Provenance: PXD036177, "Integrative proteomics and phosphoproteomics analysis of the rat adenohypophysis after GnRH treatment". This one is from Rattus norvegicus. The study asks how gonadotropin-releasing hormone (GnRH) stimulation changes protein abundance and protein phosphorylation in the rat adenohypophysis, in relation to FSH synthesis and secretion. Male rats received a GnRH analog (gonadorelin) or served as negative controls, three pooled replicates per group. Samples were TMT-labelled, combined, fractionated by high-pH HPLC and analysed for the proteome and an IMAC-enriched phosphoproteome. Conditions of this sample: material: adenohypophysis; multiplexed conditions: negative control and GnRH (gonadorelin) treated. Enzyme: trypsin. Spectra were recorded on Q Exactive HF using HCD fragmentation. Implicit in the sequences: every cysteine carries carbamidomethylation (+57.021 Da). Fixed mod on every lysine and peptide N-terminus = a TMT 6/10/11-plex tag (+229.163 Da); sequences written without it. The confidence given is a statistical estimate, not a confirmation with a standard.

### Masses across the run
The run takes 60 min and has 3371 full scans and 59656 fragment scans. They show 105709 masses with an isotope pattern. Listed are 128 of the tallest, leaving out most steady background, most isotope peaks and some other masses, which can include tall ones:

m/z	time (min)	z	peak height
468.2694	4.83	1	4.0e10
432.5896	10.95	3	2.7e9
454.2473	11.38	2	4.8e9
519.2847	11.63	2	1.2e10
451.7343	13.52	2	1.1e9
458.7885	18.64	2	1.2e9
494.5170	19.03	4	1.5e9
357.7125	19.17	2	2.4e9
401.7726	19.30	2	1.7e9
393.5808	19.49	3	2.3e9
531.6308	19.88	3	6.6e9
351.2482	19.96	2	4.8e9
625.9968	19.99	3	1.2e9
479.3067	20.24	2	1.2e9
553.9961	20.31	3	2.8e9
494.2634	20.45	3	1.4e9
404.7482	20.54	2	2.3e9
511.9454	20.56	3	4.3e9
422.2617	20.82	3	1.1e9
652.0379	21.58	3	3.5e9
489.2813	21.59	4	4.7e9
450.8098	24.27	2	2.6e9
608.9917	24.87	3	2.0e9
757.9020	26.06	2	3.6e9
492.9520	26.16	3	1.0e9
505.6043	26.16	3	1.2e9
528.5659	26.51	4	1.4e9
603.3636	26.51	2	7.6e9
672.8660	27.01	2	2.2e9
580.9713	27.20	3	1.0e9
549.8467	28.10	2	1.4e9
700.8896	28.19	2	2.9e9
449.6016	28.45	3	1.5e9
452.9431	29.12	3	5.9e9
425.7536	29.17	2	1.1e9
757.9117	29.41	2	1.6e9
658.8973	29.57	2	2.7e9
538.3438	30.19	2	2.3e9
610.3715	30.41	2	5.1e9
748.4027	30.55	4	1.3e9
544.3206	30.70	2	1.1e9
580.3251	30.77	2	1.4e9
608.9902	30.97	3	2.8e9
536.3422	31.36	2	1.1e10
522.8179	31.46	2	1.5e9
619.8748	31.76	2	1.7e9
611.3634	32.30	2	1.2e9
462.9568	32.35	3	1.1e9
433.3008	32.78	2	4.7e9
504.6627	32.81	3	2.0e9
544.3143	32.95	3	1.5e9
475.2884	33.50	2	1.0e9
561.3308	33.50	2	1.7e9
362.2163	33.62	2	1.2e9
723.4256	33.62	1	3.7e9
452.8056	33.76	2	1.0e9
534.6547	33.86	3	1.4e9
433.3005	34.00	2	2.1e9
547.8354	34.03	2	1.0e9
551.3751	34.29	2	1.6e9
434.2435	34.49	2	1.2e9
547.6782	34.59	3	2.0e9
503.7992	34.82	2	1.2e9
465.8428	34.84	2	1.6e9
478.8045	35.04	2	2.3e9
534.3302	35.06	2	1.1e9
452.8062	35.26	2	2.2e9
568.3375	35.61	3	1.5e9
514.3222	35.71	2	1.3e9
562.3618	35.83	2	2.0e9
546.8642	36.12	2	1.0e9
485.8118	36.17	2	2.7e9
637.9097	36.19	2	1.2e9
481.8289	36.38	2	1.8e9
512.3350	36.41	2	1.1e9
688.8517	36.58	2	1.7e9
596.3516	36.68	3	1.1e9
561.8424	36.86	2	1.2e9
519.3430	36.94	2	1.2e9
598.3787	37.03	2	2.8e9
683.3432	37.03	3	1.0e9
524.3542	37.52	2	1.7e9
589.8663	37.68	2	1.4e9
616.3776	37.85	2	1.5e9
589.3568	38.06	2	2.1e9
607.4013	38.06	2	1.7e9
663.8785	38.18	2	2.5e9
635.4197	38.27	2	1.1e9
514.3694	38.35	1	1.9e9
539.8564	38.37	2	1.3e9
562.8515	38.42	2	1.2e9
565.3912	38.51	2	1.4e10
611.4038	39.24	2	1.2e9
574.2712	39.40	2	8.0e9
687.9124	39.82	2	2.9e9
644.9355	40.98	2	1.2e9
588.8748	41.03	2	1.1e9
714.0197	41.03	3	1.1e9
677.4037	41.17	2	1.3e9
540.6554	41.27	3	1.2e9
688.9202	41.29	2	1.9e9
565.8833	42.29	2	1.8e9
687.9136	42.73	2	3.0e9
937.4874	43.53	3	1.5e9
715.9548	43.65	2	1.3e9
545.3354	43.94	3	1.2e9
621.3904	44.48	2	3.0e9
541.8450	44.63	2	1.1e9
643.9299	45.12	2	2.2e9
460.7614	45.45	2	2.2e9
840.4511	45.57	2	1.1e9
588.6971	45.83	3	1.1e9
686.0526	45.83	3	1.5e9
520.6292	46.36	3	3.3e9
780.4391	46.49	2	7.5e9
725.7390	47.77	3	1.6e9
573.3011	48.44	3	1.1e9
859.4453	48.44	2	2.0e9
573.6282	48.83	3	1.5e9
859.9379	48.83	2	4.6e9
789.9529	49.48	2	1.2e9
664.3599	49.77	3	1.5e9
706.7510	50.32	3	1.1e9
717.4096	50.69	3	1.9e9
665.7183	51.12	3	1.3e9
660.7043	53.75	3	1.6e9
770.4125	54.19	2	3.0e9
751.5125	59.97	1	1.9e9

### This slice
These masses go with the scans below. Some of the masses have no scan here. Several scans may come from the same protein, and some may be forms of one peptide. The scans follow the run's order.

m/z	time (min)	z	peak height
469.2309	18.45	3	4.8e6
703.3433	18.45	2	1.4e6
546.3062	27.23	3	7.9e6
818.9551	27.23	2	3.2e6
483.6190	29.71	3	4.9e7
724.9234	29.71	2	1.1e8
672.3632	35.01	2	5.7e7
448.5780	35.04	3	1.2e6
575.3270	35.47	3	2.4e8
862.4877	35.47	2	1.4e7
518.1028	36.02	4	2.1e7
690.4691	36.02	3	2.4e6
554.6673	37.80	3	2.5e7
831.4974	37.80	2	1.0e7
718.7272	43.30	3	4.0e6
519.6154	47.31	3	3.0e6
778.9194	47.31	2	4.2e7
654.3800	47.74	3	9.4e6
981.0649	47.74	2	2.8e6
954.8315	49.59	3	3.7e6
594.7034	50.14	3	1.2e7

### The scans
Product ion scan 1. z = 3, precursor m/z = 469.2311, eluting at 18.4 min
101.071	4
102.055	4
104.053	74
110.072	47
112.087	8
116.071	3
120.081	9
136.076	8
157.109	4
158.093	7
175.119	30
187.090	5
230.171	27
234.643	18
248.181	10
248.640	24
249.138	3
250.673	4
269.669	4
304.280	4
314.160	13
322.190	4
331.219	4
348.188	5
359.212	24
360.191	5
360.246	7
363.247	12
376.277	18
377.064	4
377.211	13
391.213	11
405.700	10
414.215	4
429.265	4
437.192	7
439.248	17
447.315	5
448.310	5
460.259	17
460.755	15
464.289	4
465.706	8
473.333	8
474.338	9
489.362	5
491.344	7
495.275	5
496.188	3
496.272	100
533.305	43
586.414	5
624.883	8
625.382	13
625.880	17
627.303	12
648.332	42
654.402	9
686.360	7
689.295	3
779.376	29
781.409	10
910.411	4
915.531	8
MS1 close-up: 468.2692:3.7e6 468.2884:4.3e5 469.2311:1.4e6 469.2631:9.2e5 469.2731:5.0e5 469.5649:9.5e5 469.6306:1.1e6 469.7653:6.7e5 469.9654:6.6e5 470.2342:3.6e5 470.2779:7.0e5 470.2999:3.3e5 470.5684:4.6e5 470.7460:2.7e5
Assignment: EHMMDGVTTR
Chance of being right: 0.99
Competing matches: none close
Fragment assignments: 175.119 = y1 | 377.211 = y3 | 533.305 = y5 | 648.332 = y6 | 779.376 = y7 | 910.411 = y8 | 359.212 = b1 | 496.272 = b2 | 248.640 = b2++ | 627.303 = b3 | 314.160 = b3++ | 437.192 = b5++ | 465.706 = b6++ | 157.109 = y1-H2O | 158.093 = y1-NH3 | 360.191 = y3-NH3 | 331.219 = a1 | 102.055 = imm E | 104.053 = imm M | 110.072 = imm H | 112.087 = imm R-NH3 | 230.171 = tag ion

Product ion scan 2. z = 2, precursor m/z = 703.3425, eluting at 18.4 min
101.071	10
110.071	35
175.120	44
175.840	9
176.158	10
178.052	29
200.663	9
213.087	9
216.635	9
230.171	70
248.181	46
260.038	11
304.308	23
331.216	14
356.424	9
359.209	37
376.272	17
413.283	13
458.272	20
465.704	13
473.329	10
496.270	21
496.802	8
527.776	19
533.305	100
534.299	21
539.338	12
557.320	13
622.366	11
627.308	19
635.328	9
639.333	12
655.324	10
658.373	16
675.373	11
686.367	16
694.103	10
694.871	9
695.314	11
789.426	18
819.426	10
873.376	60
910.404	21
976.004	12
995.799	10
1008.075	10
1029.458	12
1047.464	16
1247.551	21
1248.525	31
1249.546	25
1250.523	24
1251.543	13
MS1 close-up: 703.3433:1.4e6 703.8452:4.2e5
The same neutral mass as scan 1, in a different charge state and at about the same time. Shared peaks include that scan's b1, b2, b3, b6++, y1, y5 and y8.
Assignment: EHMMDGVTTR
Chance of being right: 0.99
Competing matches: none close
Fragment assignments: 175.120 = y1 | 533.305 = y5 | 910.404 = y8 | 1047.464 = y9 | 359.209 = b1 | 496.270 = b2 | 627.308 = b3 | 873.376 = b5 | 465.704 = b6++ | 1029.458 = b7 | 458.272 = y4-H2O | 331.216 = a1 | 110.071 = imm H | 230.171 = tag ion

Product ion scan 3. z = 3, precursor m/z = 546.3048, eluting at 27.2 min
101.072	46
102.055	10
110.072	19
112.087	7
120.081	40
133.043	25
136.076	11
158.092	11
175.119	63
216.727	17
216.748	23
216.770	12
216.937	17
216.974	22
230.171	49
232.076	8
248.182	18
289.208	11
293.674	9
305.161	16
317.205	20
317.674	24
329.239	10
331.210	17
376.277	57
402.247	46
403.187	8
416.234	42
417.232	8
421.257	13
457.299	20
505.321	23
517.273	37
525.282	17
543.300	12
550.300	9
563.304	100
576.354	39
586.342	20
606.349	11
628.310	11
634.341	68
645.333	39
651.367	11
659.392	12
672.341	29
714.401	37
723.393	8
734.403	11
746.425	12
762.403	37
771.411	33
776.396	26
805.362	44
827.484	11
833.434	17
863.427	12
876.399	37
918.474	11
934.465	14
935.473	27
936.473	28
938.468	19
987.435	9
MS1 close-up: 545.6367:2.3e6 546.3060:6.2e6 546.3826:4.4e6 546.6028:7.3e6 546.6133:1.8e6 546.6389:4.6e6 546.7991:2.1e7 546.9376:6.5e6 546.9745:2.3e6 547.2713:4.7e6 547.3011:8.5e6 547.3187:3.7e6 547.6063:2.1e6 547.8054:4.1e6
Assignment: VQEQLSM[Oxidation]AEK
Chance of being right: 0.99
Competing matches: none close
Fragment assignments: 376.277 = y1 | 505.321 = y2 | 576.354 = y3 | 723.393 = y4 | 329.239 = b1 | 457.299 = b2 | 586.342 = b3 | 714.401 = b4 | 827.484 = b5 | 659.392 = y4-CH4SO | 746.425 = y5-CH4SO | 101.072 = imm Q | 102.055 = imm E | 230.171 = tag ion

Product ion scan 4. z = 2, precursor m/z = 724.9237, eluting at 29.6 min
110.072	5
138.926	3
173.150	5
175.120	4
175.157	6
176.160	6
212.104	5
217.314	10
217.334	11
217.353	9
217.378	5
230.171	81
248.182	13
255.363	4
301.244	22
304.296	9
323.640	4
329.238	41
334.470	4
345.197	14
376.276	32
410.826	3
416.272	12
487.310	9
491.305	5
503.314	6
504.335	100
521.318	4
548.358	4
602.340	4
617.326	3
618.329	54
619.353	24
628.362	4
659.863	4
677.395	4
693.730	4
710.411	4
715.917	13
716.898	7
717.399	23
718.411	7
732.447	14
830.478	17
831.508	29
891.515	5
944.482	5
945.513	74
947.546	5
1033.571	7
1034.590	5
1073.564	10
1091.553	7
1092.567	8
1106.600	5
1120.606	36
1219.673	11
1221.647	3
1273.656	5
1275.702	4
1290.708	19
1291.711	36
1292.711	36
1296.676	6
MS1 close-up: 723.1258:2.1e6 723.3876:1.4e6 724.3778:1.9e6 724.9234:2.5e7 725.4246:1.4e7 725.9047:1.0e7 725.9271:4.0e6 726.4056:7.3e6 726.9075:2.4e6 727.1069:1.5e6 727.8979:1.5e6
Assignment: VSSDVIDQK
Chance of being right: 0.99
Competing matches: none close
Fragment assignments: 376.276 = y1 | 504.335 = y2 | 619.353 = y3 | 732.447 = y4 | 831.508 = y5 | 1033.571 = y7 | 1120.606 = y8 | 329.238 = b1 | 416.272 = b2 | 618.329 = b4 | 717.399 = b5 | 830.478 = b6 | 945.513 = b7 | 1073.564 = b8 | 487.310 = y2-NH3 | 602.340 = y3-NH3 | 301.244 = a1 | 715.917 = parent-H2O++ | 230.171 = tag ion

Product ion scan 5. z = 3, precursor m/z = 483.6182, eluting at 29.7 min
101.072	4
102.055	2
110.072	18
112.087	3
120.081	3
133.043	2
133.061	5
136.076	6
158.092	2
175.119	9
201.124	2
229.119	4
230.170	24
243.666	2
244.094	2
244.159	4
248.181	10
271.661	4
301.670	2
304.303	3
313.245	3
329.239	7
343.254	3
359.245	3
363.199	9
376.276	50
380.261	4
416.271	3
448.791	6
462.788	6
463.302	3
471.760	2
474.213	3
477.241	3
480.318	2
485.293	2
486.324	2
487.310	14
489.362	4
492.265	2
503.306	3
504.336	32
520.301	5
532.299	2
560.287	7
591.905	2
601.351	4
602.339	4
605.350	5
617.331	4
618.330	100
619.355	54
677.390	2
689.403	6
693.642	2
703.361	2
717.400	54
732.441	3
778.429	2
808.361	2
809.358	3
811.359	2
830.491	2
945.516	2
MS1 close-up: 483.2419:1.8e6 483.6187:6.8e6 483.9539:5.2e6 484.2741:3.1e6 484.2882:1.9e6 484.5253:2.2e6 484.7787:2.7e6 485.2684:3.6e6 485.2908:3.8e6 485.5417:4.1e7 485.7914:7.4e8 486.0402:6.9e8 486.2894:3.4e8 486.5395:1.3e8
Same neutral mass as scan 4, at another charge and at about the same time. The peaks in common include that scan's b4, b5, b6, b7, y1, y2, y3 and y4.
Assignment: VSSDVIDQK
Chance of being right: 0.99
Competing matches: none close
Fragment assignments: 376.276 = y1 | 504.336 = y2 | 619.355 = y3 | 732.441 = y4 | 329.239 = b1 | 416.271 = b2 | 503.306 = b3 | 618.330 = b4 | 717.400 = b5 | 830.491 = b6 | 945.516 = b7 | 486.324 = y2-H2O | 487.310 = y2-NH3 | 244.159 = y2-NH3++ | 601.351 = y3-H2O | 602.339 = y3-NH3 | 301.670 = y3-NH3++ | 485.293 = b3-H2O | 689.403 = a5 | 201.124 = ID-CO internal | 229.119 = ID internal | 244.094 = DQ internal | 101.072 = imm Q | 230.170 = tag ion

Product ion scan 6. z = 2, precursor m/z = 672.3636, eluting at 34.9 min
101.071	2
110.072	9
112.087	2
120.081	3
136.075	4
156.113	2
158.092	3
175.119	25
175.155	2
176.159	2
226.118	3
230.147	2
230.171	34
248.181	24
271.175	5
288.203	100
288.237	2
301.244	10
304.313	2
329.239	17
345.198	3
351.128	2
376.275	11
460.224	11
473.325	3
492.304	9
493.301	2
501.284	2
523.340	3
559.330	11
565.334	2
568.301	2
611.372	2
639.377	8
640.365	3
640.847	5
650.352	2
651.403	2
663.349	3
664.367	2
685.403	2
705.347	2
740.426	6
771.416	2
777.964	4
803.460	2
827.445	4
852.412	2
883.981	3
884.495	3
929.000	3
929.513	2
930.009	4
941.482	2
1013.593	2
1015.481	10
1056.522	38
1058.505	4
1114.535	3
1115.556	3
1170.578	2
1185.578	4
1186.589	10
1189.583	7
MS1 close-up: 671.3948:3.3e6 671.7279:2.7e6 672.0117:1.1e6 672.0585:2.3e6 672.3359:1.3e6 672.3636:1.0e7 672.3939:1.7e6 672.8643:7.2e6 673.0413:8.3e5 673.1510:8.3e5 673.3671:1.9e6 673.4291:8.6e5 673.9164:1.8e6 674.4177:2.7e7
Assignment: VYFTSNDIR
Chance of being right: 0.99
Competing matches: none close
Fragment assignments: 175.119 = y1 | 288.203 = y2 | 705.347 = y6 | 852.412 = y7 | 1015.481 = y8 | 329.239 = b1 | 492.304 = b2 | 639.377 = b3 | 740.426 = b4 | 827.445 = b5 | 941.482 = b6 | 1056.522 = b7 | 158.092 = y1-NH3 | 271.175 = y2-NH3 | 301.244 = a1 | 611.372 = a3 | 663.349 = parent-H2O++ | 112.087 = imm R-NH3 | 120.081 = imm F | 136.075 = imm Y | 230.171 = tag ion

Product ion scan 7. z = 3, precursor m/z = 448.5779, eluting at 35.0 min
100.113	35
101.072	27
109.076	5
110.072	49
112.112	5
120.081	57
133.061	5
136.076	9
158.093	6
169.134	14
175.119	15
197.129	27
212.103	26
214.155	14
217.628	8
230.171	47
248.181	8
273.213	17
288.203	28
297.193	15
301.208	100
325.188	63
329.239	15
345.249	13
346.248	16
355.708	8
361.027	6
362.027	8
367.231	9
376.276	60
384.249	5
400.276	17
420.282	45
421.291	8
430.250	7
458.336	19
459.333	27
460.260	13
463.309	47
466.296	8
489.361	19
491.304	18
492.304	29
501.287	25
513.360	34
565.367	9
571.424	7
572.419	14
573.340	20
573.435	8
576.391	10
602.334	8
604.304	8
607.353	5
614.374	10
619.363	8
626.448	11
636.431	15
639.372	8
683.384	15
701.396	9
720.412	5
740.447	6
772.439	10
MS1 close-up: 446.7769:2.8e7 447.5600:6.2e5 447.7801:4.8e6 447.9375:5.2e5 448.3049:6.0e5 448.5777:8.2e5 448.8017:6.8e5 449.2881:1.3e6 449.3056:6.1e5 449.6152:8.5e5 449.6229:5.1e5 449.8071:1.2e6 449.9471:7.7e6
The same neutral mass as scan 6, in a different charge state and at about the same time. Shared peaks include that scan's b1, b2, b3, y1 and y2.
Assignment: VYFTSNDIR
Chance of being right: 0.90
Competing matches: none close
Fragment assignments: 175.119 = y1 | 288.203 = y2 | 604.304 = y5 | 329.239 = b1 | 492.304 = b2 | 639.372 = b3 | 158.093 = y1-NH3 | 120.081 = imm F | 136.076 = imm Y | 230.171 = tag ion

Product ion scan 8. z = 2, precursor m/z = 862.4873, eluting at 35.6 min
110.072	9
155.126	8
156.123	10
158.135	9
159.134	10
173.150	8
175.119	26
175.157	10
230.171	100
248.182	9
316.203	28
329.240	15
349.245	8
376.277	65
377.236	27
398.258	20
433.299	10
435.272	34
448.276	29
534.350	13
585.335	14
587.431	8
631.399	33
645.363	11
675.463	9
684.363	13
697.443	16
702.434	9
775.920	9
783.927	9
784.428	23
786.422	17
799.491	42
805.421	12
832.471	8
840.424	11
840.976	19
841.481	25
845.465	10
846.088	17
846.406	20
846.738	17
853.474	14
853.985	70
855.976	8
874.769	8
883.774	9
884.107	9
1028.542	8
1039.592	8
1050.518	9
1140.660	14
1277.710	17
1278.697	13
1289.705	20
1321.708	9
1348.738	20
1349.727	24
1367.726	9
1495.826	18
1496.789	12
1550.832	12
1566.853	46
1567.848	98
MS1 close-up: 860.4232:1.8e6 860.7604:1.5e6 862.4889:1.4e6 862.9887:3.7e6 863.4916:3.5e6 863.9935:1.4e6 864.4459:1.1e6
Assignment: KSEEEIDFLR
Chance of being right: 0.90
Competing matches: none close
Fragment assignments: 175.119 = y1 | 435.272 = y3 | 1050.518 = y8 | 587.431 = b1 | 1289.705 = b7 | 645.363 = b7++ | 853.474 = parent-H2O++ | 853.985 = parent-NH3++ | 230.171 = tag ion

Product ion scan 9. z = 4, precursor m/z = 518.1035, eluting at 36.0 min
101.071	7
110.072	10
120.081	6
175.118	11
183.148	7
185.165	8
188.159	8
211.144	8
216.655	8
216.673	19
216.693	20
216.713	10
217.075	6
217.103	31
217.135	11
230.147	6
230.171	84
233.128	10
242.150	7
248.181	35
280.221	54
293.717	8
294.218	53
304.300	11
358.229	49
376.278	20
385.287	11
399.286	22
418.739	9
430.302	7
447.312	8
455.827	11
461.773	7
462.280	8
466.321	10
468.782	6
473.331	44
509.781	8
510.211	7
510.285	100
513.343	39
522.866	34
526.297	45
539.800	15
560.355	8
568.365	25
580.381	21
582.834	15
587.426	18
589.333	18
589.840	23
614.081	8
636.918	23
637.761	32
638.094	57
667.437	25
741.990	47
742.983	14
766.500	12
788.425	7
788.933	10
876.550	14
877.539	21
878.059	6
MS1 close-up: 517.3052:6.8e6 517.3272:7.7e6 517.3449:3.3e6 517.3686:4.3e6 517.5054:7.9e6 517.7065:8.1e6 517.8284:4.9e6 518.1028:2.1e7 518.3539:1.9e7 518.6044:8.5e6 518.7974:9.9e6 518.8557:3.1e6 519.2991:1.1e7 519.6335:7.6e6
Assignment: KPIIDITKPK
Chance of being right: 0.99
Competing matches: none close
Fragment assignments: 376.278 = y1 | 473.331 = y2 | 466.321 = y4++ | 522.866 = y5++ | 580.381 = y6++ | 636.918 = y7++ | 741.990 = y9++ | 587.426 = b1 | 294.218 = b1++ | 399.286 = b3++ | 455.827 = b4++ | 513.343 = b5++ | 447.312 = b4-NH3++ | 230.171 = tag ion

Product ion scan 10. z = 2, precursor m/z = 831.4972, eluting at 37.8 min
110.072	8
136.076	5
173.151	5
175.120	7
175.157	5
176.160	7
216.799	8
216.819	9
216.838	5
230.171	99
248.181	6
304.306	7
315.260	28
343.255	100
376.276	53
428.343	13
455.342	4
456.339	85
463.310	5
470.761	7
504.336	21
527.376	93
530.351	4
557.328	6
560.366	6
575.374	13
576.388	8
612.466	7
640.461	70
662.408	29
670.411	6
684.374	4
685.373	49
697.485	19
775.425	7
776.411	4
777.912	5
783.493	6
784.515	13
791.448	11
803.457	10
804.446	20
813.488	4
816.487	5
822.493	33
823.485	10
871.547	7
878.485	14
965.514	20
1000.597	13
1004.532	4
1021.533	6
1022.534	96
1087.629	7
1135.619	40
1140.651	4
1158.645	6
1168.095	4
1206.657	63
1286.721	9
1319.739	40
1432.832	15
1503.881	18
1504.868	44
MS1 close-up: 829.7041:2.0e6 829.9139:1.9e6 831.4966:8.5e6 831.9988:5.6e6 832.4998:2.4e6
Assignment: LIAIGSSESAQK
Chance of being right: 0.99
Competing matches: none close
Fragment assignments: 376.276 = y1 | 504.336 = y2 | 575.374 = y3 | 662.408 = y4 | 791.448 = y5 | 878.485 = y6 | 965.514 = y7 | 1022.534 = y8 | 1135.619 = y9 | 1206.657 = y10 | 1319.739 = y11 | 343.255 = b1 | 456.339 = b2 | 527.376 = b3 | 640.461 = b4 | 697.485 = b5 | 784.515 = b6 | 871.547 = b7 | 1000.597 = b8 | 1087.629 = b9 | 1286.721 = b11 | 1004.532 = y8-H2O | 1140.651 = b10-H2O | 315.260 = a1 | 428.343 = a2 | 612.466 = a4 | 822.493 = parent-H2O++ | 230.171 = tag ion

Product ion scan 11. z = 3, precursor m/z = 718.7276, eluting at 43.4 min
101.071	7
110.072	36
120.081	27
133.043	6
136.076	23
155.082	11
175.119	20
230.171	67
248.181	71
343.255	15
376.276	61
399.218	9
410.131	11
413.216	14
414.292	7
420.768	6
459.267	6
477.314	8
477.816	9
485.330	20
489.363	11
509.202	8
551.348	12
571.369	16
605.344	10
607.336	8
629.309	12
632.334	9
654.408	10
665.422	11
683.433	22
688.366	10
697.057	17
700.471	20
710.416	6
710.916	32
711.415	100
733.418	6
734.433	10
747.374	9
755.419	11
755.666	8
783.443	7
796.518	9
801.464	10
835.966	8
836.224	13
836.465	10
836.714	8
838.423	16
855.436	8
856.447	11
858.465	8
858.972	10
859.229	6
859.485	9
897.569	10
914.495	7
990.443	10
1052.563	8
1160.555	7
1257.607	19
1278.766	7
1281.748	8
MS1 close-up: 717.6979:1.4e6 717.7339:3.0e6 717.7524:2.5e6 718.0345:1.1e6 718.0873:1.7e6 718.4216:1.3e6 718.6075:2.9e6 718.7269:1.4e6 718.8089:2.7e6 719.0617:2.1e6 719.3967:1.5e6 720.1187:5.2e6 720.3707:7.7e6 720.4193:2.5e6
Assignment: IAAPTITPGLNEDESLQR
Chance of being right: 0.99
Competing matches: none close
Fragment assignments: 175.119 = y1 | 632.334 = y5 | 747.374 = y6 | 990.443 = y8 | 1160.555 = y10 | 1257.607 = y11 | 629.309 = y11++ | 343.255 = b1 | 414.292 = b2 | 485.330 = b3 | 683.433 = b5 | 796.518 = b6 | 897.569 = b7 | 1278.766 = b11 | 665.422 = b5-H2O | 101.071 = imm Q | 230.171 = tag ion

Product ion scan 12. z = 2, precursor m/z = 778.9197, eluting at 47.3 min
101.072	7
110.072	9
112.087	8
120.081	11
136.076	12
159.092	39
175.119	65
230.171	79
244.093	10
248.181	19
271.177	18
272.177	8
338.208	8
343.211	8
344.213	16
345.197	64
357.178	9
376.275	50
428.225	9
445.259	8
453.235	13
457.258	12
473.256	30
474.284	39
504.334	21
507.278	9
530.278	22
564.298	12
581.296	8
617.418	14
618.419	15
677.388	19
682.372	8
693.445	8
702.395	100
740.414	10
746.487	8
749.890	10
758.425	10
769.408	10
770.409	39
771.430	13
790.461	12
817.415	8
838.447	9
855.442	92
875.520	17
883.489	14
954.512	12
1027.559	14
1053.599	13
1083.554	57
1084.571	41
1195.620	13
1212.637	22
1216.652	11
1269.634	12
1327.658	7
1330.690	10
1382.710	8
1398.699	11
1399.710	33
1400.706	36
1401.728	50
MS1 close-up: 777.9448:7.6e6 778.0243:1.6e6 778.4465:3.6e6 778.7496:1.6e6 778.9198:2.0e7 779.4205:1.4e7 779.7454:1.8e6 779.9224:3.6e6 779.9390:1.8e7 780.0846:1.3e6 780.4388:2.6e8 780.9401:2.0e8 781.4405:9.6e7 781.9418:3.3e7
Assignment: DQGPLDVEWLR
Chance of being right: 0.99
Competing matches: none close
Fragment assignments: 175.119 = y1 | 474.284 = y3 | 702.395 = y5 | 817.415 = y6 | 1027.559 = y8 | 1084.571 = y9 | 1212.637 = y10 | 345.197 = b1 | 473.256 = b2 | 530.278 = b3 | 740.414 = b5 | 855.442 = b6 | 954.512 = b7 | 1083.554 = b8 | 1269.634 = b9 | 1382.710 = b10 | 271.177 = y2-NH3 | 457.258 = y3-NH3 | 1195.620 = y10-NH3 | 445.259 = a2 | 770.409 = parent-NH3++ | 101.072 = imm Q | 112.087 = imm R-NH3 | 159.092 = imm W | 230.171 = tag ion

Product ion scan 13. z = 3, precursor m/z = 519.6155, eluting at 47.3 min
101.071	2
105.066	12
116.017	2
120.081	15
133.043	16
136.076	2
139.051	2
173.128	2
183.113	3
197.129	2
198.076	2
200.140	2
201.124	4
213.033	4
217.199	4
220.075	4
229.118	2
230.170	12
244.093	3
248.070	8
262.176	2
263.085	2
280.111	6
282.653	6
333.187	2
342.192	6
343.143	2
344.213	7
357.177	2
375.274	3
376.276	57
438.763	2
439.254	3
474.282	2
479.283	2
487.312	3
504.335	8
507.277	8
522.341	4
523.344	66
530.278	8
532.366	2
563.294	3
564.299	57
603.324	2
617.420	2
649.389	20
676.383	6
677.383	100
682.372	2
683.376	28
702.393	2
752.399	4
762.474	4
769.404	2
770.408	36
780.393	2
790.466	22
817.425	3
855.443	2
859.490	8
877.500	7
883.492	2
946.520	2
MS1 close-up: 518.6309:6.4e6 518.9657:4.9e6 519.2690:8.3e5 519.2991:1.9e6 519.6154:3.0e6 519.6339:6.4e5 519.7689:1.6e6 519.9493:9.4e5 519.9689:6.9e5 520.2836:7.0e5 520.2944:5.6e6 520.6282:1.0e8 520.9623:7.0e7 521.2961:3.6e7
The same neutral mass as scan 12, in a different charge state and at about the same time. Shared peaks include scan 12's b3, b6, y3, y5 and y6.
Assignment: DQGPLDVEWLR
Chance of being right: 0.90
Competing matches: none close
Fragment assignments: 474.282 = y3 | 603.324 = y4 | 702.393 = y5 | 817.425 = y6 | 530.278 = b3 | 855.443 = b6 | 101.071 = imm Q | 230.170 = tag ion

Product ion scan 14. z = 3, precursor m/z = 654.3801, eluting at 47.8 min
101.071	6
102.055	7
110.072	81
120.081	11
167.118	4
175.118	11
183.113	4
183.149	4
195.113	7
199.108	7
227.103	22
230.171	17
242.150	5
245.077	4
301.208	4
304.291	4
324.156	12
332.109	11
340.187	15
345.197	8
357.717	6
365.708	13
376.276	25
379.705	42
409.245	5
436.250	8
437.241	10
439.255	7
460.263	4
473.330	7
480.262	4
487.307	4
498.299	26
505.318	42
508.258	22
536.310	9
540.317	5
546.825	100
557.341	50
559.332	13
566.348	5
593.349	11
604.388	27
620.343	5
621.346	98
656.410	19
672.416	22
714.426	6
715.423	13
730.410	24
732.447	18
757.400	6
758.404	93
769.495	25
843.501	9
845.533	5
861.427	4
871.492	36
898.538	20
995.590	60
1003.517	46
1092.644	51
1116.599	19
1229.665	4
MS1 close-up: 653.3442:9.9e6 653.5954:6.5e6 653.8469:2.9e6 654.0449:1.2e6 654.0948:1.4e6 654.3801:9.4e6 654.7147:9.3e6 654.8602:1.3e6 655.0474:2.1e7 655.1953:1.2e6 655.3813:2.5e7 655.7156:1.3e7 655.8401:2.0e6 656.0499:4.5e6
Assignment: TEVLSEDLLQVEK
Chance of being right: 0.99
Competing matches: none close
Fragment assignments: 376.276 = y1 | 505.318 = y2 | 604.388 = y3 | 732.447 = y4 | 845.533 = y5 | 460.263 = b2 | 559.332 = b3 | 672.416 = b4 | 1003.517 = b7 | 1116.599 = b8 | 487.307 = y2-H2O | 714.426 = y4-H2O | 715.423 = y4-NH3 | 357.717 = y4-H2O++ | 332.109 = SED internal | 101.071 = imm Q | 102.055 = imm E | 230.171 = tag ion
Further peaks fit a co-eluting peptide: DYLHLPPEIVPATLR (3+), giving 175.118 = y1 | 508.258 = b2 | 557.341 = y5 | 621.346 = b3 | 656.410 = y6 | 758.404 = b4 | 769.495 = y7 | 871.492 = b5 | 898.538 = y8 | 995.590 = y9 | 1092.644 = y10

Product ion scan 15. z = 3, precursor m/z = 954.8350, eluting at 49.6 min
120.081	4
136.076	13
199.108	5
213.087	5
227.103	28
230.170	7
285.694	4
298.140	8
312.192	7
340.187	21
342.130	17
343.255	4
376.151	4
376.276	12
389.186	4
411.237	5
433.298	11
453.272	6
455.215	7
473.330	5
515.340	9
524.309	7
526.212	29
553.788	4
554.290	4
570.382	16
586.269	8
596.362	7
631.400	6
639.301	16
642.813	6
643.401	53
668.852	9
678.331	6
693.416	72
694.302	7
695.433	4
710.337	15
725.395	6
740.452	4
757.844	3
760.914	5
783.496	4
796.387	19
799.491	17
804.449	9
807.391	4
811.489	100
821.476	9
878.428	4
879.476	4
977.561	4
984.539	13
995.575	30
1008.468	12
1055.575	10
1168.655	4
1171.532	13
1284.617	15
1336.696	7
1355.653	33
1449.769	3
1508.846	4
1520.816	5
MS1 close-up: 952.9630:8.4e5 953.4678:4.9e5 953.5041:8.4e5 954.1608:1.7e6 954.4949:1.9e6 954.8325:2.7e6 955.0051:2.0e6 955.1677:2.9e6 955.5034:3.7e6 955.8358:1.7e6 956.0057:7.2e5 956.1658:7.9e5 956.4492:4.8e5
Assignment: TFCGTPDYIAPEIIAYQPYGK
Chance of being right: 0.99
Competing matches: none close
Fragment assignments: 376.276 = y1 | 433.298 = y2 | 596.362 = y3 | 693.416 = y4 | 821.476 = y5 | 411.237 = y5++ | 984.539 = y6 | 1055.575 = y7 | 1168.655 = y8 | 796.387 = b5 | 1008.468 = b7 | 1171.532 = b8 | 1284.617 = b9 | 1355.653 = b10 | 804.449 = y5-NH3 | 298.140 = APE internal | 340.187 = PEI internal | 376.151 = PDY internal | 389.186 = YQP internal | 453.272 = PEII internal | 524.309 = PEIIA internal | 120.081 = imm F | 136.076 = imm Y | 230.170 = tag ion

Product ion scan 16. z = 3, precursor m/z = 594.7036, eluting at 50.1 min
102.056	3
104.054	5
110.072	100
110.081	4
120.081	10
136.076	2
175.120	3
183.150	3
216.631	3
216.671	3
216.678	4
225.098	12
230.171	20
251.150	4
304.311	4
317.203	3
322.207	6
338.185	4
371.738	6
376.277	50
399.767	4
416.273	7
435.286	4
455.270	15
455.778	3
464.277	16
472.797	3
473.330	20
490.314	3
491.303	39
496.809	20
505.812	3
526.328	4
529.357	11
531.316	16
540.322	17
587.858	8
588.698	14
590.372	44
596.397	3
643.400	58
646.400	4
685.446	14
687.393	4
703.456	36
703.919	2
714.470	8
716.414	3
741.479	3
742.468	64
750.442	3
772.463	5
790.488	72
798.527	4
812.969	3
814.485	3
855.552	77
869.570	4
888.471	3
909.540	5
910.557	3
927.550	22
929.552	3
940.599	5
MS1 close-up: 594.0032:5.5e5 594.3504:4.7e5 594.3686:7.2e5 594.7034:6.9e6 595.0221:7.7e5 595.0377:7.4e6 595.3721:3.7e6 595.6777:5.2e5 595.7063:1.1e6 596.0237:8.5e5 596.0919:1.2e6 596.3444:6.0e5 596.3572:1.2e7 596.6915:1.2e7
Assignment: SVLNVLHSLVDK
Chance of being right: 0.99
Competing matches: none close
Fragment assignments: 376.277 = y1 | 491.303 = y2 | 590.372 = y3 | 703.456 = y4 | 790.488 = y5 | 927.550 = y6 | 464.277 = y6++ | 317.203 = b1 | 416.273 = b2 | 529.357 = b3 | 643.400 = b4 | 742.468 = b5 | 855.552 = b6 | 496.809 = b7++ | 540.322 = b8++ | 646.400 = b10++ | 703.919 = b11++ | 685.446 = y4-H2O | 909.540 = y6-H2O | 455.270 = y6-H2O++ | 531.316 = b8-H2O++ | 587.858 = b9-H2O++ | 714.470 = a5 | 588.698 = parent-H2O+++ | 225.098 = HS internal | 251.150 = LH internal | 338.185 = LHS internal | 110.072 = imm H | 230.171 = tag ion

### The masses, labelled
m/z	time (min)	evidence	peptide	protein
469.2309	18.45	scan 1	EHMMDGVTTR	Prkca
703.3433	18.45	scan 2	EHMMDGVTTR	Prkca
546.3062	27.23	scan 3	VQEQLSM[Oxidation]AEK	Lztfl1
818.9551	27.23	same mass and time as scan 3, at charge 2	VQEQLSM[Oxidation]AEK	Lztfl1
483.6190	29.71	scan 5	VSSDVIDQK	Eif3l
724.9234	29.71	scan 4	VSSDVIDQK	Eif3l
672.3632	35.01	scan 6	VYFTSNDIR	Cxadrl1
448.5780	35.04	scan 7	VYFTSNDIR	Cxadrl1
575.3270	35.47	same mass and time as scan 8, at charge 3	KSEEEIDFLR	Eif3l
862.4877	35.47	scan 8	KSEEEIDFLR	Eif3l
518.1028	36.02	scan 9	KPIIDITKPK	Lztfl1
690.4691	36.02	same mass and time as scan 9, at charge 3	KPIIDITKPK	Lztfl1
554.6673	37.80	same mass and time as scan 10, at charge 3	LIAIGSSESAQK	Ddah1
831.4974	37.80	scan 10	LIAIGSSESAQK	Ddah1
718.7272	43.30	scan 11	IAAPTITPGLNEDESLQR	Cask
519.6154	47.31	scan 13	DQGPLDVEWLR	Cxadrl1
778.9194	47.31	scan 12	DQGPLDVEWLR	Cxadrl1
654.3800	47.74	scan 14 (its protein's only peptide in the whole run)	TEVLSEDLLQVEK	Arhgap44 (rests on one peptide)
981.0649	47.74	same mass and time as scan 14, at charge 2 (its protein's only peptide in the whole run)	TEVLSEDLLQVEK	Arhgap44 (rests on one peptide)
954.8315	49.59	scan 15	TFCGTPDYIAPEIIAYQPYGK	Prkca (or a close relative)
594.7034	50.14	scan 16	SVLNVLHSLVDK	Eif3l

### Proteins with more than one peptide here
- Scans 1, 2 and 15: 2 peptides of Protein kinase C alpha type (Prkca, P05696). These scans cover residues 487-517 of its 672 residues. 1 of the peptides could also come from a close relative.
- Scans 3 and 9: 2 peptides of Leucine zipper transcription factor-like protein 1 (Lztfl1, Q562C6). These scans cover residues 128-137 and 250-259 of its 299 residues.
- Scans 4, 5, 8 and 16: 3 peptides of Eukaryotic translation initiation factor 3 subunit L (Eif3l, A0A8I5ZLD0). These scans cover residues 136-144, 264-273 and 283-294 of its 621 residues.
- Scans 6, 7, 12 and 13: 2 peptides of Coxsackie virus and adenovirus receptor-like 1 (Cxadrl1, G3V9H2). These scans cover residues 174-184 and 217-225 of its 390 residues.